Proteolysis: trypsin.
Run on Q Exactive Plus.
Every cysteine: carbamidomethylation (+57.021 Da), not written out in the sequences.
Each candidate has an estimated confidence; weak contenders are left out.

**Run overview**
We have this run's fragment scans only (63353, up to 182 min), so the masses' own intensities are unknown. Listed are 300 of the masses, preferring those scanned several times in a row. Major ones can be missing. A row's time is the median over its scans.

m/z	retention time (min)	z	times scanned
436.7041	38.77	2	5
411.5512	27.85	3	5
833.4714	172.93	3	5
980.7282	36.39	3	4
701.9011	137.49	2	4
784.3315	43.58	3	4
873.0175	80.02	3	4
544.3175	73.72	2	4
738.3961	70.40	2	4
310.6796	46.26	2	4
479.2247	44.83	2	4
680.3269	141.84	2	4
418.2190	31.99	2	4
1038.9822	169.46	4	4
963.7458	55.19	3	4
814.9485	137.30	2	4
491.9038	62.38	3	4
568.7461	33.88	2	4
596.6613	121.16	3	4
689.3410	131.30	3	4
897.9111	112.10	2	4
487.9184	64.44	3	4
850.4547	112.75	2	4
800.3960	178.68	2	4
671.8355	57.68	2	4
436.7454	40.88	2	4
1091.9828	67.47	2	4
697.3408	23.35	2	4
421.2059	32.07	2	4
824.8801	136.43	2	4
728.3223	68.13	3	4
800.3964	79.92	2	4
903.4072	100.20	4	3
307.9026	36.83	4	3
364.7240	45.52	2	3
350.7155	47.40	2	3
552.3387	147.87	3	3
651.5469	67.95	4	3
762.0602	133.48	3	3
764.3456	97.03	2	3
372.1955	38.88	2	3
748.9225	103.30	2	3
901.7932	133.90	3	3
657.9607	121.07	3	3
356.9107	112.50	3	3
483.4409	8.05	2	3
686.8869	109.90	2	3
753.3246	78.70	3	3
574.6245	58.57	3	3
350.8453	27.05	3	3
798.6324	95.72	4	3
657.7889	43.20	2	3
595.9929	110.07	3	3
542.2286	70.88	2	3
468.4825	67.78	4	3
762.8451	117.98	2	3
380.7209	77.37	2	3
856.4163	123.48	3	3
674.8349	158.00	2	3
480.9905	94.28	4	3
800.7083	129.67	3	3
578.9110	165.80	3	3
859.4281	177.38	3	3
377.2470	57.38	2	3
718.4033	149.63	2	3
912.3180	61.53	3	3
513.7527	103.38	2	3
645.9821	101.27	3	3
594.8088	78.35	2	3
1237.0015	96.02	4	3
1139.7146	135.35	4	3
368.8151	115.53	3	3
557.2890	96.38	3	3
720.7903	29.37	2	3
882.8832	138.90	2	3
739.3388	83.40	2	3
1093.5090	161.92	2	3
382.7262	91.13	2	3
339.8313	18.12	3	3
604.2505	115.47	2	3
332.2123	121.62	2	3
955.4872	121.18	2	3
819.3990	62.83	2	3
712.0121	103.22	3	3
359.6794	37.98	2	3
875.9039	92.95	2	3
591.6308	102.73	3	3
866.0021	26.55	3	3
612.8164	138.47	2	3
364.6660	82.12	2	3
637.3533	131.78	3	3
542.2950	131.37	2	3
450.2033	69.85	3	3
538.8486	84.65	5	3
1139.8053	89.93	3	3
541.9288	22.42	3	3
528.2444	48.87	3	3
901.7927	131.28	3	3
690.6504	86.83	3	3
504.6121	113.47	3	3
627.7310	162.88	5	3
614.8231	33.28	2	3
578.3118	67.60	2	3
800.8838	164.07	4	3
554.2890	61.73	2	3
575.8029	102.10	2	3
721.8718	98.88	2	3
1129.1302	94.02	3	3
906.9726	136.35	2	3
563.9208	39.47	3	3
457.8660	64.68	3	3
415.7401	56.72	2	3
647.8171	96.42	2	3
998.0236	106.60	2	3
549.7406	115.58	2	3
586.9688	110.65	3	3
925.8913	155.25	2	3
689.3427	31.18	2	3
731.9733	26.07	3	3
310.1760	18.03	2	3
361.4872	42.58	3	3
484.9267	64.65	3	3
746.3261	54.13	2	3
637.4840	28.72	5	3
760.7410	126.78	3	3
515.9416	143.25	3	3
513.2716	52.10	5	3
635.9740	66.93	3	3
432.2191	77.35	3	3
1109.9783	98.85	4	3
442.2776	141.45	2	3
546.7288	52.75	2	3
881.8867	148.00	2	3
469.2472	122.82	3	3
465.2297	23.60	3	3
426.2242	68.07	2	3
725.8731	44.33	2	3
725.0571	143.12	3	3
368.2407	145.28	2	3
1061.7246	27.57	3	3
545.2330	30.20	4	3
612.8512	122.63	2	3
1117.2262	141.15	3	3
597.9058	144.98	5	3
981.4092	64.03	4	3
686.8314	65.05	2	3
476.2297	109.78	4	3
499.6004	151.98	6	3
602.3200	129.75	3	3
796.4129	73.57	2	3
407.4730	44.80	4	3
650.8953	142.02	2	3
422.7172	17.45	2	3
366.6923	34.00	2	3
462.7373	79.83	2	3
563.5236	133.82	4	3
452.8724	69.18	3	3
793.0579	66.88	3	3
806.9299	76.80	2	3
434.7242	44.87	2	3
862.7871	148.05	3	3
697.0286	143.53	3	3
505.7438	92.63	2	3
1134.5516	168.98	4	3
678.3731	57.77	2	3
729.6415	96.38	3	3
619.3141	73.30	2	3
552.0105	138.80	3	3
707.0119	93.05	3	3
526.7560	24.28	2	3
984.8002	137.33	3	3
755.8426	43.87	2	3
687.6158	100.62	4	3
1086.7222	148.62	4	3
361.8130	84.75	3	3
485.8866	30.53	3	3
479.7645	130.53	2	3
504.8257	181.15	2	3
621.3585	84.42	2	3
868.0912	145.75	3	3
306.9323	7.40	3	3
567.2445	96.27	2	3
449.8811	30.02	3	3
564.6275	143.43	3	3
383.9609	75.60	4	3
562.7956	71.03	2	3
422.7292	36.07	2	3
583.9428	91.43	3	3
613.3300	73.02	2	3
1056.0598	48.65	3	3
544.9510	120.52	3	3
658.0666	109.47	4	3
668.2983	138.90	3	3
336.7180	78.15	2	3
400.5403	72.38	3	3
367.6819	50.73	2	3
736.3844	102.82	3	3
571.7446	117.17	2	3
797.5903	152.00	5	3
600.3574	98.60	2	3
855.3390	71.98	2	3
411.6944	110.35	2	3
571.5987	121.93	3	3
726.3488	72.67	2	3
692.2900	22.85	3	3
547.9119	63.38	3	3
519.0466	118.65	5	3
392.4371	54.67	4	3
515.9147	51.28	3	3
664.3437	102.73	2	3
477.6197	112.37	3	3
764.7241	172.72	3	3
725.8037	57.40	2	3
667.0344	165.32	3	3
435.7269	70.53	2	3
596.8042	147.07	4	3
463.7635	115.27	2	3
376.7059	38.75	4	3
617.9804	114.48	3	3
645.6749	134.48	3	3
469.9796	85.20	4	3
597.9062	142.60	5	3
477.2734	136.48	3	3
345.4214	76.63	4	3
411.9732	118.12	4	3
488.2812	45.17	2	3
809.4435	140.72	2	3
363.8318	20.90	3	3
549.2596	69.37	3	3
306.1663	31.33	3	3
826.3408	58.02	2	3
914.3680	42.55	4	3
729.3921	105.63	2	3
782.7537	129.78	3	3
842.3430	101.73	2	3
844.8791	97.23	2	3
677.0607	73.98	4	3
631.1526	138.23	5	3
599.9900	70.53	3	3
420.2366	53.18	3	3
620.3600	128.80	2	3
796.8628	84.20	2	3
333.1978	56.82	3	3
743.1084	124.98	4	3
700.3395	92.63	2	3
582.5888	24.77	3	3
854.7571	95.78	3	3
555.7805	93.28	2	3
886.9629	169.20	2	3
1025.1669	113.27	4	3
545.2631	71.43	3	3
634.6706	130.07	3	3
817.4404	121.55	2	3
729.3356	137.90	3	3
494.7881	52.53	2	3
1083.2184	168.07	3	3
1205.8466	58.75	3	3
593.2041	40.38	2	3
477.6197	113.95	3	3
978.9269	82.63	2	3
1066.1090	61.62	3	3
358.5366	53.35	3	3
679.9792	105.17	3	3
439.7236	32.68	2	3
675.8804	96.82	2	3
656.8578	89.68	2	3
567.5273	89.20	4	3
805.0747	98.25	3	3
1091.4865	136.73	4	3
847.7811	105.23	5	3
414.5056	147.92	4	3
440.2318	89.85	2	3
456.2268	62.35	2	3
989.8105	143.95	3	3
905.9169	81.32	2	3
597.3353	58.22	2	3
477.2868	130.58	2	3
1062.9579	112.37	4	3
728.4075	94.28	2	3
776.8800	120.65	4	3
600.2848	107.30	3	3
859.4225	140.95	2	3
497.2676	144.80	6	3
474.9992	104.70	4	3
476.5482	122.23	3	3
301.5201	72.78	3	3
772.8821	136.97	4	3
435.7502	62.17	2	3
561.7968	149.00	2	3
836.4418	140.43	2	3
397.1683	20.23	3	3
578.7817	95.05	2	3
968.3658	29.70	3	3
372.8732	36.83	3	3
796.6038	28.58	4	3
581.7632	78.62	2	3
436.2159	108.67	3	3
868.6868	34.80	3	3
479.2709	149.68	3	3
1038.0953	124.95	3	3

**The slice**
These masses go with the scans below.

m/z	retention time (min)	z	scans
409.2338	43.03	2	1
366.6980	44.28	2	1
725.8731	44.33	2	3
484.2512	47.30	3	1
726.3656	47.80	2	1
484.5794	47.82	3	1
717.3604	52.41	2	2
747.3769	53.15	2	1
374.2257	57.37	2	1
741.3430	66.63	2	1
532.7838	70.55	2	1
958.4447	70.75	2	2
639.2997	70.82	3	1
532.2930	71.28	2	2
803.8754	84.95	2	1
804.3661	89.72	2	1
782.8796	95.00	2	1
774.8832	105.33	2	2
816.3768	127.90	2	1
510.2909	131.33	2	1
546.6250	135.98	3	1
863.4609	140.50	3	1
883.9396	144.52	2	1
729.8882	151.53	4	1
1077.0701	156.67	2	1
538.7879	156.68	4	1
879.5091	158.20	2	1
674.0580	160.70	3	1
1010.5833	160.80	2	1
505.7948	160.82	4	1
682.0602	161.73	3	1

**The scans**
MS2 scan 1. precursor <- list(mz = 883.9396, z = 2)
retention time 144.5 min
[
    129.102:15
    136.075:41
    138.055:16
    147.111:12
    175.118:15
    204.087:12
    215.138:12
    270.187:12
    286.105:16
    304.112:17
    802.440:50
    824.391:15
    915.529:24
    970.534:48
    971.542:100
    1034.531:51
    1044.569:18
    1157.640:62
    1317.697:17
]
Peptide candidates:
1. NFSTCLELGESLLQR - good
Fragment annotation: 175.118 y1 | 802.440 y7 | 915.529 y8 | 1044.569 y9 | 1157.640 y10 | 1317.697 y11

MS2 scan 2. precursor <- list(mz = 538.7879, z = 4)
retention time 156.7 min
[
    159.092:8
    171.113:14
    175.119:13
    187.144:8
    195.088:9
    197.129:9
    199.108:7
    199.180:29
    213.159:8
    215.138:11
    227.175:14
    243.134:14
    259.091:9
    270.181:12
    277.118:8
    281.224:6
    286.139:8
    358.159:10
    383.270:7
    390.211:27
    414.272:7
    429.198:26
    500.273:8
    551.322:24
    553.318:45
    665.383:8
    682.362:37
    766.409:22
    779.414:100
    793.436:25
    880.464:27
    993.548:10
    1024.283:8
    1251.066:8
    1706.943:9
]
Peptide candidates:
1. VADELLFEELLTPEGAHIR - good
Fragment annotation: 171.113 b2 | 175.119 y1 | 187.144 int(LT-28) | 197.129 int(LT-18) | 199.108 int(TP) | 199.180 int(LL-28) | 215.138 int(LT) | 227.175 int(LL) | 243.134 int(EL) | 259.091 int(EE) | 277.118 int(FE) | 286.139 b3 | 358.159 int(DEL) | 390.211 y7^2+ | 429.198 int(ADEL) | 553.318 y5 | 682.362 y6 | 779.414 y7 | 880.464 y8 | 993.548 y9

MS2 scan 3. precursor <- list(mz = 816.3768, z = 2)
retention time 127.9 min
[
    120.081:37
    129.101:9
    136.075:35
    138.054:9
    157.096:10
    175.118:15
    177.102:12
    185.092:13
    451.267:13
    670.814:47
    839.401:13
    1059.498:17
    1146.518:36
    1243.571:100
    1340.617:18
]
Peptide candidates:
1. GFSPPSGYSWDYLR - firm
Fragment annotation: 120.081 Imm-F | 136.075 Imm-Y | 157.096 int(SP-28) | 175.118 y1 | 177.102 a2 | 185.092 int(SP) | 451.267 y3 | 670.814 y11^2+ | 839.401 y6 | 1146.518 y9 | 1243.571 y10 | 1340.617 y11

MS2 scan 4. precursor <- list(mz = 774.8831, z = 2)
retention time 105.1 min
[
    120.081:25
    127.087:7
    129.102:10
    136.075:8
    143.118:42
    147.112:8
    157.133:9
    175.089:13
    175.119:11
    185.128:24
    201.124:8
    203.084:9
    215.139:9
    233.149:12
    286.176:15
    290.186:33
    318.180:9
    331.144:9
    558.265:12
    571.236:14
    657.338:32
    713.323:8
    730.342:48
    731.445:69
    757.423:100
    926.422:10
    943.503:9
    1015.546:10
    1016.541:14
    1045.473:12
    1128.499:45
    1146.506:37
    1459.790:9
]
Peptide candidates:
1. AMQGGLVGSDETVALT - good
Fragment annotation: 175.089 a2 | 203.084 b2 | 215.139 y2-18 | 233.149 y2 | 286.176 y3-18 | 331.144 b3 | 558.265 b6 | 657.338 b7 | 1045.473 b11 | 1128.499 b12-18 | 1146.506 b12

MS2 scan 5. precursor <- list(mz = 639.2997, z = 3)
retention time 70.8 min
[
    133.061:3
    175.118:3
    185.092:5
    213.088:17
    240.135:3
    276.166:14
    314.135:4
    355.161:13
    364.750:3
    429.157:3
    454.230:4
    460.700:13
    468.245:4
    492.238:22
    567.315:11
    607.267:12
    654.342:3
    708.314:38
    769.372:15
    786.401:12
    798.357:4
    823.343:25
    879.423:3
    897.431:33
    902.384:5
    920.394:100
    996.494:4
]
Peptide candidates:
1. VPAADLSDQVPDTDSETR - firm
Fragment annotation: 175.118 y1 | 185.092 int(PD-28) | 213.088 int(PD) | 240.135 int(PAA) | 276.166 y2 | 314.135 int(PDT) | 355.161 int(PAAD) | 454.230 b5 | 460.700 y8^2+ | 468.245 int(PAADL) | 492.238 y4 | 567.315 b6 | 607.267 y5 | 654.342 b7 | 708.314 y6 | 769.372 b8 | 823.343 y7 | 879.423 b9-18 | 897.431 b9 | 902.384 y8-18 | 920.394 y8 | 996.494 b10

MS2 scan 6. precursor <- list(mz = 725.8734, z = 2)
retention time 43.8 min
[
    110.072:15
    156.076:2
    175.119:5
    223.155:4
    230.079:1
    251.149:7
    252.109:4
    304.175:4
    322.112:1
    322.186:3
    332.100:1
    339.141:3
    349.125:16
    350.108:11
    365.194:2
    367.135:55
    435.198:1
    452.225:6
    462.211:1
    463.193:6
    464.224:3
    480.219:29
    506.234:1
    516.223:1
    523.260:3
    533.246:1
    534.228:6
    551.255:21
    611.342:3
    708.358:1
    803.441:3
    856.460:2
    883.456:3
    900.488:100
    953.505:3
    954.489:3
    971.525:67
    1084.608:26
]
Peptide candidates:
1. DNHLAPGQQTTLR - firm
Fragment annotation: 110.072 Imm-H | 175.119 y1 | 223.155 int(HL-28) | 230.079 b2 | 251.149 int(HL) | 252.109 int(NH) | 322.186 int(HLA) | 339.141 a3 | 349.125 b3-18 | 350.108 b3-17 | 365.194 y6-17^2+ | 367.135 b3 | 452.225 a4 | 462.211 b4-18 | 463.193 b4-17 | 480.219 b4 | 523.260 a5 | 533.246 b5-18 | 534.228 b5-17 | 551.255 b5 | 611.342 y11^2+ | 803.441 y7 | 883.456 y8-17 | 900.488 y8 | 971.525 y9 | 1084.608 y10

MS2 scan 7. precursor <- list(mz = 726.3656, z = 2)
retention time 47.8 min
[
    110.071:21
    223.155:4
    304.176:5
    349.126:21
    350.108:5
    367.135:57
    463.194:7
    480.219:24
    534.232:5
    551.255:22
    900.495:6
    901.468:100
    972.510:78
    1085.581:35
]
Peptide candidates:
1. DNHLAPGQ(+0.98)QTTLR - tentative
2. DNHLAPGQQ(+0.98)TTLR - tentative
Fragment annotation (first sequence): 110.071 Imm-H | 349.126 b3-18 | 350.108 b3-17 | 367.135 b3 | 463.194 b4-17 | 480.219 b4 | 534.232 b5-17 | 551.255 b5 | 901.468 y8 | 972.510 y9 | 1085.581 y10

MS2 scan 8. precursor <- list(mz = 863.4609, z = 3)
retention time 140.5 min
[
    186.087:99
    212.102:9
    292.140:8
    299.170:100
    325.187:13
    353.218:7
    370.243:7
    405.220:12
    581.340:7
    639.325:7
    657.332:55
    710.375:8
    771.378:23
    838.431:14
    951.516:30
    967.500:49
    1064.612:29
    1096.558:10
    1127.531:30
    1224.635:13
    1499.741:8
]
Peptide candidates:
1. GQLVPNLKQEQLICPVNPGHLSF - good
Fragment annotation: 186.087 b2 | 212.102 int(PN) | 292.140 int(PGH) | 299.170 b3 | 325.187 int(PNL) | 370.243 int(LKQ) | 581.340 int(PNLKQ) | 639.325 y6-18 | 657.332 y6 | 771.378 y7 | 967.500 y9 | 1127.531 y10

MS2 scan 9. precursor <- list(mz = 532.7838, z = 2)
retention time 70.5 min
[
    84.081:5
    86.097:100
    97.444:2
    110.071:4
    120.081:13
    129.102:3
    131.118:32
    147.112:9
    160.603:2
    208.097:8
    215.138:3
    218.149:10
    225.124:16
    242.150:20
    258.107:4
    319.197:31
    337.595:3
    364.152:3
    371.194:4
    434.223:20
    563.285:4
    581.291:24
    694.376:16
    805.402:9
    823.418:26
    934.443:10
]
Peptide candidates:
1. LQEIFN(+0.98)TAK - firm
Fragment annotation: 84.081 Imm-K-17 | 86.097 Imm-L/I | 120.081 Imm-F | 129.102 y1-18 | 147.112 y1 | 218.149 y2 | 225.124 b2-17 | 242.150 b2 | 258.107 int(QE) | 319.197 y3 | 364.152 int(FN(+0.98)T) | 371.194 b3 | 434.223 y4 | 563.285 y5-18 | 581.291 y5 | 694.376 y6 | 805.402 y7-18 | 823.418 y7 | 934.443 y8-17

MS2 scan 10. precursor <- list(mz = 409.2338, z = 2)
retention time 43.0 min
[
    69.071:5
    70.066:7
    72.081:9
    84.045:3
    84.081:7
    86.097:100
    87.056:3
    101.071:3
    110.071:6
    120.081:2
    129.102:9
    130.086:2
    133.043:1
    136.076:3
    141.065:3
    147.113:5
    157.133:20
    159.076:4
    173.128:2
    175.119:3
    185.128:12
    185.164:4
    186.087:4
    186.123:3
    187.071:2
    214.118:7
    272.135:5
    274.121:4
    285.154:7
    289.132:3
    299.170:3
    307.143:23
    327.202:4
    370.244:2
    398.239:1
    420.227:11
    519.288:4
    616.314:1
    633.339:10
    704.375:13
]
Peptide candidates:
1. IANVICK - firm
Fragment annotation: 72.081 Imm-V | 84.081 Imm-K-17 | 86.097 Imm-L/I | 87.056 Imm-N | 129.102 y1-18 | 130.086 y1-17 | 133.043 Imm-C(cam) | 147.113 y1 | 157.133 a2 | 185.128 b2 | 186.087 int(AN) | 186.123 int(NV-28) | 214.118 int(NV) | 274.121 int(IC) | 285.154 int(ANV) | 289.132 y2-18 | 299.170 b3 | 307.143 y2 | 327.202 int(NVI) | 370.244 a4 | 398.239 b4 | 420.227 y3 | 616.314 y5-17 | 633.339 y5 | 704.375 y6

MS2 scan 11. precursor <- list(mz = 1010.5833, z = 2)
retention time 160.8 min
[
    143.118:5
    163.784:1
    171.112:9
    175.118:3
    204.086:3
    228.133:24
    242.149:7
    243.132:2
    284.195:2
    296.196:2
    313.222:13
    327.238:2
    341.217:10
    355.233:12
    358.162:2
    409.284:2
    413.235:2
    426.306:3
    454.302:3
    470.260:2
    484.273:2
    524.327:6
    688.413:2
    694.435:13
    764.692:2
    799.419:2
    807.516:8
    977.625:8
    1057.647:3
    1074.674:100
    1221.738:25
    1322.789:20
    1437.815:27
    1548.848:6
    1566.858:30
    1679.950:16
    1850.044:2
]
Peptide candidates:
1. VAGLLEDTFPGLLGLHVLR - firm
Fragment annotation: 143.118 a2 | 171.112 b2 | 175.118 y1 | 228.133 b3 | 242.149 int(AGL) | 243.132 int(LE) | 284.195 int(GLL) | 313.222 a4 | 341.217 b4 | 355.233 int(AGLL) | 358.162 int(LED) | 413.235 int(GLLE) | 426.306 a5 | 454.302 b5 | 524.327 y4 | 694.435 y6 | 799.419 b8 | 807.516 y7 | 977.625 y9 | 1057.647 y10-17 | 1074.674 y10 | 1221.738 y11 | 1322.789 y12 | 1437.815 y13 | 1548.848 y14-18 | 1566.858 y14 | 1679.950 y15 | 1850.044 y17

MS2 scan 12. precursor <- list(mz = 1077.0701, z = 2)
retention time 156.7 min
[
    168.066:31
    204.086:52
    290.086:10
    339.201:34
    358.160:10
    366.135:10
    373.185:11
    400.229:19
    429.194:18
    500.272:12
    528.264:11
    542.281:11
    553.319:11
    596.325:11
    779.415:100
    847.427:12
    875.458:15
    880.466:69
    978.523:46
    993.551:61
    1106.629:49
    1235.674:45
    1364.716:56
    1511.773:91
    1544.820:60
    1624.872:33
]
Peptide candidates:
1. VADELLFEELLTPEGAHIR with an M+1 precursor - firm
Fragment annotation: 358.160 int(DEL) | 429.194 int(ADEL) | 500.272 a5 | 528.264 b5 | 553.319 y5 | 779.415 y7 | 880.466 y8 | 993.551 y9 | 1106.629 y10 | 1235.674 y11 | 1364.716 y12 | 1511.773 y13 | 1624.872 y14

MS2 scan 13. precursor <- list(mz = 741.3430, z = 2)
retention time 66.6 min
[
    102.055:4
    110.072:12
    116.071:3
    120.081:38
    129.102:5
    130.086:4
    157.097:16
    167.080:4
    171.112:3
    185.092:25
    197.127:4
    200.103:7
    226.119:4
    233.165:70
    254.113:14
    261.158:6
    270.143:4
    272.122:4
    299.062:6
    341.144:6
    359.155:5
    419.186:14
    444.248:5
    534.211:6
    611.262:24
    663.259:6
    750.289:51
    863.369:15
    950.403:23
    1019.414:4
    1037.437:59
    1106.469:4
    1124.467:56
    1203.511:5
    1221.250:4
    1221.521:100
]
Peptide candidates:
1. FIPSSSLSEDRED - firm
Fragment annotation: 102.055 Imm-E | 120.081 Imm-F | 157.097 int(PS-28) | 167.080 int(PS-18) | 185.092 int(PS) | 233.165 a2 | 254.113 int(PSS-18) | 261.158 b2 | 272.122 int(PSS) | 359.155 int(PSSS) | 419.186 y3 | 534.211 y4 | 611.262 y11^2+ | 663.259 y5 | 750.289 y6 | 863.369 y7 | 950.403 y8 | 1019.414 y9-18 | 1037.437 y9 | 1106.469 y10-18 | 1124.467 y10 | 1203.511 y11-18 | 1221.521 y11

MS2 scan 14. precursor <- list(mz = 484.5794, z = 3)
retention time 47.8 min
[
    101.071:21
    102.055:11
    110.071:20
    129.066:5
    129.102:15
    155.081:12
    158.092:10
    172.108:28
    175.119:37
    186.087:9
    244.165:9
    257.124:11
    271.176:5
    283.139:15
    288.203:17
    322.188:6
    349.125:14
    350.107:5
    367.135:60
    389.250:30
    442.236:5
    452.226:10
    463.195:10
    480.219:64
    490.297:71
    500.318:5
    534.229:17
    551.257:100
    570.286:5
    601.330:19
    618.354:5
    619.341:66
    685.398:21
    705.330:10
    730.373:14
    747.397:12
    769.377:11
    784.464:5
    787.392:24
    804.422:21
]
Compared with scan 6, the neutral mass is about 0.98 Da heavier. The peaks in common include that scan's b3, b4, b5 and y1. Moved by the same mass: scan 6's y7 to 804.422.
Peptide candidates:
1. DNHLAPGQQ(+0.98)TTLR - good
2. DNHLAPGQ(+0.98)QTTLR - speculative
Fragment annotation (first sequence): 101.071 Imm-Q | 110.071 Imm-H | 155.081 int(PG) | 158.092 y1-17 | 175.119 y1 | 186.087 int(GQ) | 271.176 y2-17 | 283.139 int(PGQ) | 288.203 y2 | 322.188 int(HLA) | 349.125 b3-18 | 350.107 b3-17 | 367.135 b3 | 389.250 y3 | 442.236 y8-18^2+ | 452.226 a4 | 463.195 b4-17 | 480.219 b4 | 490.297 y4 | 534.229 b5-17 | 551.257 b5 | 601.330 y5-18 | 619.341 y5 | 705.330 b7 | 730.373 y6-17 | 747.397 y6 | 787.392 y7-17 | 804.422 y7

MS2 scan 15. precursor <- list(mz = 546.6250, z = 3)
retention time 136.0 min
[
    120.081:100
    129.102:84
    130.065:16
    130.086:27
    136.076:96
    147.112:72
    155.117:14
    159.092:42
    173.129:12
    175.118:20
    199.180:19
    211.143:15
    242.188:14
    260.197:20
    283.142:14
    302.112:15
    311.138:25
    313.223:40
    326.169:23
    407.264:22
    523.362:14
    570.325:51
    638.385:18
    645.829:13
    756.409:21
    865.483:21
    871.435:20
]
Peptide candidates:
1. KLAPLDEDWYFIK - firm
Fragment annotation: 120.081 Imm-F | 129.102 y1-18 | 130.086 y1-17 | 136.076 Imm-Y | 147.112 y1 | 159.092 Imm-W | 211.143 int(PL) | 242.188 b2 | 260.197 y2 | 283.142 int(YF-28) | 302.112 int(DW) | 311.138 int(YF) | 313.223 b3 | 326.169 int(PLD) | 407.264 y3 | 523.362 b5 | 570.325 y4 | 638.385 b6 | 756.409 y5 | 871.435 y6

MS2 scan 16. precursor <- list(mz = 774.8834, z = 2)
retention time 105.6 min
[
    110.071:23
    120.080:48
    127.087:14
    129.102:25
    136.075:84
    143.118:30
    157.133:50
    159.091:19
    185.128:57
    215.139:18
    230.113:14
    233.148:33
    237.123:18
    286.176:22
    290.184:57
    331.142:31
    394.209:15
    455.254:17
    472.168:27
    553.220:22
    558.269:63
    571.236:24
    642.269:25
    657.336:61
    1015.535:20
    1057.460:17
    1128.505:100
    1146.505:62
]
The same precursor as scan 4. The peaks in common include scan 4's b3, b6, b7, b12 and y2.
Peptide candidates:
1. AMQGGLVGSDETVALT - good
Fragment annotation: 215.139 y2-18 | 233.148 y2 | 286.176 y3-18 | 331.142 b3 | 558.269 b6 | 657.336 b7 | 1128.505 b12-18 | 1146.505 b12

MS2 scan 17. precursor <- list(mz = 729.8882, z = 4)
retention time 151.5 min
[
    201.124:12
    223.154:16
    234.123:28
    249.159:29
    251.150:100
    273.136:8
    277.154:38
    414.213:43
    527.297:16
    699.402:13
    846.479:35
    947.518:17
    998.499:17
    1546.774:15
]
Peptide candidates:
1. IHYLLNEDIMKNEKDLTFYYLIK - good
Fragment annotation: 223.154 a2 | 249.159 int(YL-28) | 251.150 b2 | 277.154 int(YL) | 414.213 b3 | 527.297 b4 | 699.402 y5 | 846.479 y6 | 947.518 y7 | 998.499 b8

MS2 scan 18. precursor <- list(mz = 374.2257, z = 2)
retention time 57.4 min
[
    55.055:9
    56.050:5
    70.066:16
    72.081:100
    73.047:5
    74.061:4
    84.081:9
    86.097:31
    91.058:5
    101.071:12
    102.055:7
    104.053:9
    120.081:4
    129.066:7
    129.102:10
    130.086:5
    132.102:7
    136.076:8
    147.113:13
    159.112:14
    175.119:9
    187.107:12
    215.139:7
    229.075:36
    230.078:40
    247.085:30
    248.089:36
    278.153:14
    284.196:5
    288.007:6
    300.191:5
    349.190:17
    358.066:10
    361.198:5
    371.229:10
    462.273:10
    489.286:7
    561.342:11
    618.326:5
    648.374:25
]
Peptide candidates:
1. VSVIAMK - firm
Fragment annotation: 72.081 Imm-V | 84.081 Imm-K-17 | 86.097 Imm-L/I | 104.053 Imm-M | 129.102 y1-18 | 130.086 y1-17 | 147.113 y1 | 159.112 a2 | 187.107 b2 | 278.153 y2 | 284.196 int(VIA) | 300.191 int(SVI) | 349.190 y3 | 371.229 int(SVIA) | 462.273 y4 | 561.342 y5 | 648.374 y6

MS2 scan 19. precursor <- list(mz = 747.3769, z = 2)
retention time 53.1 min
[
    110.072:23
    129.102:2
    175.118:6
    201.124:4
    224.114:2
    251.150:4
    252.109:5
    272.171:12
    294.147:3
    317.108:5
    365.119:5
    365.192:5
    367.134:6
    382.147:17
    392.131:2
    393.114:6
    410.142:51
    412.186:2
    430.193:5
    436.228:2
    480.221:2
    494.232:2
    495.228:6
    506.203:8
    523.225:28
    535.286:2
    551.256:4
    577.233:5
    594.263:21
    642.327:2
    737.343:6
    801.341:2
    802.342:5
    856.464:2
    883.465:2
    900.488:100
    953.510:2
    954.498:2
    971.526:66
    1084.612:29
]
Peptide candidates:
1. (+43.01)-DNHLAPGQQTTLR - speculative
Fragment annotation: 110.072 Imm-H | 175.118 y1 | 224.114 int(NH-28) | 251.150 int(HL) | 252.109 int(NH) | 365.192 int(NHL) | 382.147 a3 | 392.131 b3-18 | 393.114 b3-17 | 410.142 b3 | 436.228 int(NHLA) | 495.228 a4 | 506.203 b4-17 | 523.225 b4 | 577.233 b5-17 | 594.263 b5 | 883.465 y8-17 | 900.488 y8 | 953.510 y9-18 | 954.498 y9-17 | 971.526 y9 | 1084.612 y10

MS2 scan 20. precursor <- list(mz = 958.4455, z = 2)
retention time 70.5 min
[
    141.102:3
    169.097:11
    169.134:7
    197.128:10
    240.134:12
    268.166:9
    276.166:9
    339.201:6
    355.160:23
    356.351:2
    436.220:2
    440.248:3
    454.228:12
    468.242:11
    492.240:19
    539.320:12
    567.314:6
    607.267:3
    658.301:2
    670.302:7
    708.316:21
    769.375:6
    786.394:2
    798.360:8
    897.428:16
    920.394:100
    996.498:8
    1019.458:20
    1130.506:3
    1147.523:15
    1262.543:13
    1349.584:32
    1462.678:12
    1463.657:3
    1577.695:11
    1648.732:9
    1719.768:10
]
Same neutral mass as scan 5, at another charge and at about the same time. Recurring here: that scan's b8, b9, b10, y2, y4, y5, y6 and y8.
Peptide candidates:
1. VPAADLSDQVPDTDSETR - firm
Fragment annotation: 141.102 int(PA-28) | 169.097 int(PA) | 169.134 a2 | 197.128 b2 | 240.134 int(PAA) | 268.166 b3 | 276.166 y2 | 339.201 b4 | 355.160 int(PAAD) | 436.220 b5-18 | 454.228 b5 | 468.242 int(PAADL) | 492.240 y4 | 539.320 a6 | 567.314 b6 | 607.267 y5 | 708.316 y6 | 769.375 b8 | 897.428 b9 | 920.394 y8 | 996.498 b10 | 1019.458 y9 | 1130.506 y10-17 | 1147.523 y10 | 1262.543 y11 | 1349.584 y12 | 1462.678 y13 | 1577.695 y14 | 1648.732 y15 | 1719.768 y16

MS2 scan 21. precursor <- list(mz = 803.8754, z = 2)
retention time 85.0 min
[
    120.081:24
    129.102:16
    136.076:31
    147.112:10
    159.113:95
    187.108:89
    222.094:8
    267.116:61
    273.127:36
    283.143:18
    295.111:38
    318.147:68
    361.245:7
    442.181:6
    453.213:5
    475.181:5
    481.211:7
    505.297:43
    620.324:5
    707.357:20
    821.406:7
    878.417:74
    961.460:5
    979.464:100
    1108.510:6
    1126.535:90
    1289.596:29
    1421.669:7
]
Peptide candidates:
1. SVMYFTGNSDGSTIK - firm
Fragment annotation: 120.081 Imm-F | 129.102 y1-18 | 136.076 Imm-Y | 147.112 y1 | 159.113 a2 | 187.108 b2 | 267.116 int(MY-28) | 295.111 int(MY) | 318.147 b3 | 361.245 y3 | 442.181 int(MYF) | 453.213 a4 | 481.211 b4 | 505.297 y5 | 620.324 y6 | 707.357 y7 | 821.406 y8 | 878.417 y9 | 961.460 y10-18 | 979.464 y10 | 1126.535 y11 | 1289.596 y12

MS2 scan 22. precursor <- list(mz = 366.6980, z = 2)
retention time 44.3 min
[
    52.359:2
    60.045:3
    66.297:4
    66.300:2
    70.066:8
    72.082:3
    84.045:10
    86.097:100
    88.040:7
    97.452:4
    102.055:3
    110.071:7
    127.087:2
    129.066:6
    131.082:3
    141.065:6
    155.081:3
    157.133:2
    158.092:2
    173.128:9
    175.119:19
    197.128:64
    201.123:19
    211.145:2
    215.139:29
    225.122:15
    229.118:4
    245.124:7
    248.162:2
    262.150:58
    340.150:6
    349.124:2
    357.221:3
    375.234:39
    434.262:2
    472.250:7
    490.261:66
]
Peptide candidates: unidentified

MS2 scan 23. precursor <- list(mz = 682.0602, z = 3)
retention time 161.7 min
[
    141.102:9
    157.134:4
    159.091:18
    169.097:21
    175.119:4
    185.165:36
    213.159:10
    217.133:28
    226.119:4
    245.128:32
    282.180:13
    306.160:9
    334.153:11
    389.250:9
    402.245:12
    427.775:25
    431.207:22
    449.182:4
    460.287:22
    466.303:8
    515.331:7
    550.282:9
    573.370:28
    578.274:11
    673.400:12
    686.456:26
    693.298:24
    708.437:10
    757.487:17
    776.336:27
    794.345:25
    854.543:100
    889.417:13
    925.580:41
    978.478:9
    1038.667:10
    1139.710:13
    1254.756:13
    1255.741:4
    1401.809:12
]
Peptide candidates:
1. VLPFWFDTIAPAILANKK - firm
Fragment annotation: 141.102 int(AP-28) | 159.091 Imm-W | 169.097 int(AP) | 185.165 a2 | 213.159 b2 | 217.133 int(PF-28) | 245.128 int(PF) | 282.180 int(IAP) | 306.160 int(FW-28) | 334.153 int(FW) | 389.250 y3 | 427.775 y8^2+ | 431.207 int(PFW) | 449.182 int(WFD) | 460.287 y4 | 466.303 int(PAILA) | 573.370 y5 | 578.274 int(PFWF) | 686.456 y6 | 693.298 int(PFWFD) | 757.487 y7 | 794.345 int(PFWFDT) | 854.543 y8 | 925.580 y9 | 1038.667 y10 | 1139.710 y11 | 1401.809 y13

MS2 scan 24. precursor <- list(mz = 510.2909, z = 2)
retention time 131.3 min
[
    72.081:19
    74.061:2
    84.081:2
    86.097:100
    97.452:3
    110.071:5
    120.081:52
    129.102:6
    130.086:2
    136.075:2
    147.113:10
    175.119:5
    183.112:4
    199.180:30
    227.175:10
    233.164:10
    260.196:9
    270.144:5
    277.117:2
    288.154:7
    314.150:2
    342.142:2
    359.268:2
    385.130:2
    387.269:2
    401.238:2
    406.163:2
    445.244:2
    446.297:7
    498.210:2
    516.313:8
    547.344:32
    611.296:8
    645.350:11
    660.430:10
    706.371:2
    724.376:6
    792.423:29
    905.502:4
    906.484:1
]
Peptide candidates:
1. (-17.03)-QTFITSVIK - firm
Fragment annotation: 72.081 Imm-V | 74.061 Imm-T | 84.081 Imm-K-17 | 86.097 Imm-L/I | 120.081 Imm-F | 129.102 y1-18 | 130.086 y1-17 | 147.113 y1 | 260.196 y2 | 270.144 int(TSV-18) | 288.154 int(TSV) | 342.142 b3-18 | 359.268 y3 | 401.238 int(ITSV) | 446.297 y4 | 547.344 y5 | 660.430 y6
Likely also present: LLFEELVR (2+), giving 175.119 y1 | 227.175 b2 | 387.269 y3 | 516.313 y4 | 792.423 y6 | 905.502 y7

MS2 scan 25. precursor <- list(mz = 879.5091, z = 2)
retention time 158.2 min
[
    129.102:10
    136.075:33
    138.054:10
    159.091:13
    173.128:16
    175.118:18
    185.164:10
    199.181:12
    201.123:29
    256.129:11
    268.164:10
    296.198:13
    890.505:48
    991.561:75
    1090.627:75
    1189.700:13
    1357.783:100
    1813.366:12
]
Peptide candidates:
1. LSLSPAVVTGFLSPTLR - good
Fragment annotation: 173.128 a2 | 175.118 y1 | 201.123 b2 | 256.129 int(SPA) | 268.164 int(PAV) | 296.198 b3-18 | 890.505 y8 | 991.561 y9 | 1090.627 y10 | 1189.700 y11 | 1357.783 y13

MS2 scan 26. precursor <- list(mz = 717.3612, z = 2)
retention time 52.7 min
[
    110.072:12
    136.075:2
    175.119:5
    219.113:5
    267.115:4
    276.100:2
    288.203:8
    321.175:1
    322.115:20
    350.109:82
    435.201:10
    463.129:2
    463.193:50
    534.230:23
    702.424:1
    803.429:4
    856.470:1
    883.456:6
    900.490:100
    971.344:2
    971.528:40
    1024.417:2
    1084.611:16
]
Compared with scan 6, this peptide measures about 17.02 Da lighter. Recurring here: that scan's y1, y7, y8, y9 and y10. Shifted by that mass: that scan's b3 to 350.109, b4 to 463.193, b5 to 534.230.
Peptide candidates:
1. DN(-17.03)HLAPGQQTTLR - fair
Fragment annotation: 110.072 Imm-H | 175.119 y1 | 288.203 y2 | 322.115 a3 | 350.109 b3 | 435.201 a4 | 463.193 b4 | 534.230 b5 | 803.429 y7 | 883.456 y8-17 | 900.490 y8 | 971.528 y9 | 1084.611 y10

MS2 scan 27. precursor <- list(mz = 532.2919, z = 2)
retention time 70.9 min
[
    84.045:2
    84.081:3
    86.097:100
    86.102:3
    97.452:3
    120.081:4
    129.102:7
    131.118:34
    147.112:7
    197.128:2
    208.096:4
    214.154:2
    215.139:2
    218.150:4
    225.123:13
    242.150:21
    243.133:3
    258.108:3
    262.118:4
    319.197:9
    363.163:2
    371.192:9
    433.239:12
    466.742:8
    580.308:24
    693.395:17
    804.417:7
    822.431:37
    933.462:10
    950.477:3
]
Compared with scan 9, the neutral mass is about 0.98 Da lighter. Shared peaks include scan 9's b2, b3, y1, y2 and y3. Shifted by that mass: scan 9's y4 to 433.239, y5 to 580.308, y6 to 693.395, y7 to 822.431.
Peptide candidates:
1. LQEIFNTAK - firm
Fragment annotation: 84.045 Imm-E-18 | 84.081 Imm-K-17 | 86.097 Imm-L/I | 120.081 Imm-F | 129.102 y1-18 | 147.112 y1 | 214.154 a2 | 215.139 int(EI-28) | 218.150 y2 | 225.123 b2-17 | 242.150 b2 | 243.133 int(EI) | 258.108 int(QE) | 262.118 int(FN) | 319.197 y3 | 363.163 int(FNT) | 371.192 b3 | 433.239 y4 | 466.742 y8-18^2+ | 580.308 y5 | 693.395 y6 | 804.417 y7-18 | 822.431 y7 | 933.462 y8-17

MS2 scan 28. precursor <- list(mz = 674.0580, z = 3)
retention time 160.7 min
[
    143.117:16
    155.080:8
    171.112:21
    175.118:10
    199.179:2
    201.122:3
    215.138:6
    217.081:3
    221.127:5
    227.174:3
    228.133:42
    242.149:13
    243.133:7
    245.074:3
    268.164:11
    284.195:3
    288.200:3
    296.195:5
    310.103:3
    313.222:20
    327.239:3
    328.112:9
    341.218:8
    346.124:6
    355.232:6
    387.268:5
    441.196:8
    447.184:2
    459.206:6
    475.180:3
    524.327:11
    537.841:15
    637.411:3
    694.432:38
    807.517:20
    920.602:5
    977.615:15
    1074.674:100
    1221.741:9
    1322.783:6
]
Same neutral mass as scan 11, at another charge and at about the same time. Recurring here: scan 11's y1, y4, y6, y7, y9, y10, y11 and y12.
Peptide candidates:
1. VAGLLEDTFPGLLGLHVLR - firm
Fragment annotation: 143.117 a2 | 155.080 int(PG) | 171.112 b2 | 175.118 y1 | 199.179 int(LL-28) | 215.138 int(LE-28) | 217.081 int(DT) | 227.174 int(LL) | 228.133 b3 | 242.149 int(AGL) | 243.133 int(LE) | 245.074 int(ED) | 268.164 int(PGL) | 284.195 int(GLL) | 288.200 y2 | 313.222 a4 | 328.112 int(EDT-18) | 341.218 b4 | 346.124 int(EDT) | 355.232 int(AGLL) | 387.268 y3 | 459.206 int(LEDT) | 524.327 y4 | 537.841 y10^2+ | 637.411 y5 | 694.432 y6 | 807.517 y7 | 920.602 y8 | 977.615 y9 | 1074.674 y10 | 1221.741 y11 | 1322.783 y12

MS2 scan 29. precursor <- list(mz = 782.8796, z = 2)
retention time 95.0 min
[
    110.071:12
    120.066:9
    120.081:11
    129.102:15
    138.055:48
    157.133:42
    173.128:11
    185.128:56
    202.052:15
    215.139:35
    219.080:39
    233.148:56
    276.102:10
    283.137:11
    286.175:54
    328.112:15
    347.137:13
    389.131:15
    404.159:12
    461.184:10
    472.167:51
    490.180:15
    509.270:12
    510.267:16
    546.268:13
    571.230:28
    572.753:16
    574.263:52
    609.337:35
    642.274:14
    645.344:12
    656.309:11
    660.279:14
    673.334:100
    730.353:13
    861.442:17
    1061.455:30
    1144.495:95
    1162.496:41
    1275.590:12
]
Relative to scan 16, the neutral mass is about 15.99 Da heavier. The peaks in common include that scan's y2. Moved by the same mass: scan 16's b3 to 347.137, b6 to 574.263, b7 to 673.334, b12 to 1162.496.
Peptide candidates:
1. AM(+15.99)QGGLVGSDETVALT - firm
Fragment annotation: 120.066 y1 | 157.133 int(AL-28) | 185.128 int(AL) | 215.139 y2-18 | 219.080 b2 | 233.148 y2 | 276.102 int(M(+15.99)Q) | 283.137 b3-64 | 286.175 y3-18 | 347.137 b3 | 389.131 int(GSDE) | 404.159 b4 | 461.184 b5 | 510.267 b6-64 | 546.268 a6 | 574.263 b6 | 609.337 b7-64 | 656.309 b7-17 | 673.334 b7 | 730.353 b8 | 1061.455 b11 | 1144.495 b12-18 | 1162.496 b12

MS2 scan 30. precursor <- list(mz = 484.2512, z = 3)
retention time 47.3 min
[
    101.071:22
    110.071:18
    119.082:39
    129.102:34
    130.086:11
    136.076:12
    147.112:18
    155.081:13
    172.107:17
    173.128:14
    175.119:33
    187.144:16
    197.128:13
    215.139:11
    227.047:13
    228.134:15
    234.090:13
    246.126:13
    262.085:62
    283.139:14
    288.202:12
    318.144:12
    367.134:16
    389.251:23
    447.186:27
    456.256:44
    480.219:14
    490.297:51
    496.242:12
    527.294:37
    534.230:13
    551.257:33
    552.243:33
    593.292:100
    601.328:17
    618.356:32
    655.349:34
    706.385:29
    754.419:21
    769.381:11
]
The same neutral mass as scan 6, at another charge, but 4 min later. The peaks in common include scan 6's b3, b4, b5 and y1.
Peptide candidates:
1. DNHLAPGQQTTLR - firm
Fragment annotation: 101.071 Imm-Q | 110.071 Imm-H | 175.119 y1 | 283.139 int(PGQ) | 288.202 y2 | 367.134 b3 | 389.251 y3 | 480.219 b4 | 490.297 y4 | 534.230 b5-17 | 551.257 b5 | 601.328 y5-17 | 618.356 y5

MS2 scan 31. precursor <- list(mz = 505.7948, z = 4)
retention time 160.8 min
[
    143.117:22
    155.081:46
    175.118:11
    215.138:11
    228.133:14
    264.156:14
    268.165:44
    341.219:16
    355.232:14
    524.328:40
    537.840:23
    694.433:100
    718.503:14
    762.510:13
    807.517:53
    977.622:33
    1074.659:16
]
Same neutral mass as scan 11, at another charge and at about the same time. The peaks in common include scan 11's b3, b4, y1, y4, y6, y7 and y9.
Peptide candidates:
1. VAGLLEDTFPGLLGLHVLR - good
Fragment annotation: 143.117 a2 | 155.081 int(PG) | 175.118 y1 | 228.133 b3 | 268.165 int(PGL) | 341.219 b4 | 355.232 int(AGLL) | 524.328 y4 | 537.840 y10^2+ | 694.433 y6 | 807.517 y7 | 977.622 y9

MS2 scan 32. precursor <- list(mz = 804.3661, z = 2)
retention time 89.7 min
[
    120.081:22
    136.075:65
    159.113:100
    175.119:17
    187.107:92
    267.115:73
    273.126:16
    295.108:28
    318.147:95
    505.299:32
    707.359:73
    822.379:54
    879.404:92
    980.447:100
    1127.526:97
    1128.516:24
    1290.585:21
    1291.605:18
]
Against scan 21, this peptide measures about 0.98 Da heavier. The peaks in common include that scan's b2, b3, y5 and y7. Shifted by that mass: scan 21's y8 to 822.379, y9 to 879.404, y10 to 980.447, y11 to 1127.526, y12 to 1290.585.
Peptide candidates:
1. SVMYFTGN(+0.98)SDGSTIK - firm
Fragment annotation: 120.081 Imm-F | 136.075 Imm-Y | 159.113 a2 | 187.107 b2 | 267.115 int(MY-28) | 295.108 int(MY) | 318.147 b3 | 505.299 y5 | 707.359 y7 | 822.379 y8 | 879.404 y9 | 980.447 y10 | 1127.526 y11 | 1290.585 y12

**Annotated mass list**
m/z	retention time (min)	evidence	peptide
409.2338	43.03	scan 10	IANVICK
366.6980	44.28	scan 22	not assigned
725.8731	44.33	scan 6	DNHLAPGQQTTLR
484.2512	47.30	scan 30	DNHLAPGQQTTLR
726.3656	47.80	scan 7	DNHLAPGQ(+0.98)QTTLR (site uncertain)
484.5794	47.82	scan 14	DNHLAPGQQ(+0.98)TTLR (site uncertain)
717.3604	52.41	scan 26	DN(-17.03)HLAPGQQTTLR (uncertain)
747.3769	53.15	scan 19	(+43.01)-DNHLAPGQQTTLR (only a guess)
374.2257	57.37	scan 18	VSVIAMK
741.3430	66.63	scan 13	FIPSSSLSEDRED
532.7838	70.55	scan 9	LQEIFN(+0.98)TAK
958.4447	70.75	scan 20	VPAADLSDQVPDTDSETR
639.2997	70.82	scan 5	VPAADLSDQVPDTDSETR
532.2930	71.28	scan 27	LQEIFNTAK
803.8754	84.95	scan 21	SVMYFTGNSDGSTIK
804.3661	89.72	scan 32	SVMYFTGN(+0.98)SDGSTIK
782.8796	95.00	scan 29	AM(+15.99)QGGLVGSDETVALT
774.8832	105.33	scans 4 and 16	AMQGGLVGSDETVALT
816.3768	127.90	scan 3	GFSPPSGYSWDYLR
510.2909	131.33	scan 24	(-17.03)-QTFITSVIK
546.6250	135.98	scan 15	KLAPLDEDWYFIK
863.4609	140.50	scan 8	GQLVPNLKQEQLICPVNPGHLSF
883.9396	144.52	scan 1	NFSTCLELGESLLQR
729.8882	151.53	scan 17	IHYLLNEDIMKNEKDLTFYYLIK
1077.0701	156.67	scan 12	VADELLFEELLTPEGAHIR with an M+1 precursor
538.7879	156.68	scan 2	VADELLFEELLTPEGAHIR
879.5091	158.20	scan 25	LSLSPAVVTGFLSPTLR
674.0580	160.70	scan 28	VAGLLEDTFPGLLGLHVLR
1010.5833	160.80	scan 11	VAGLLEDTFPGLLGLHVLR
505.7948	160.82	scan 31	VAGLLEDTFPGLLGLHVLR
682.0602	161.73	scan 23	VLPFWFDTIAPAILANKK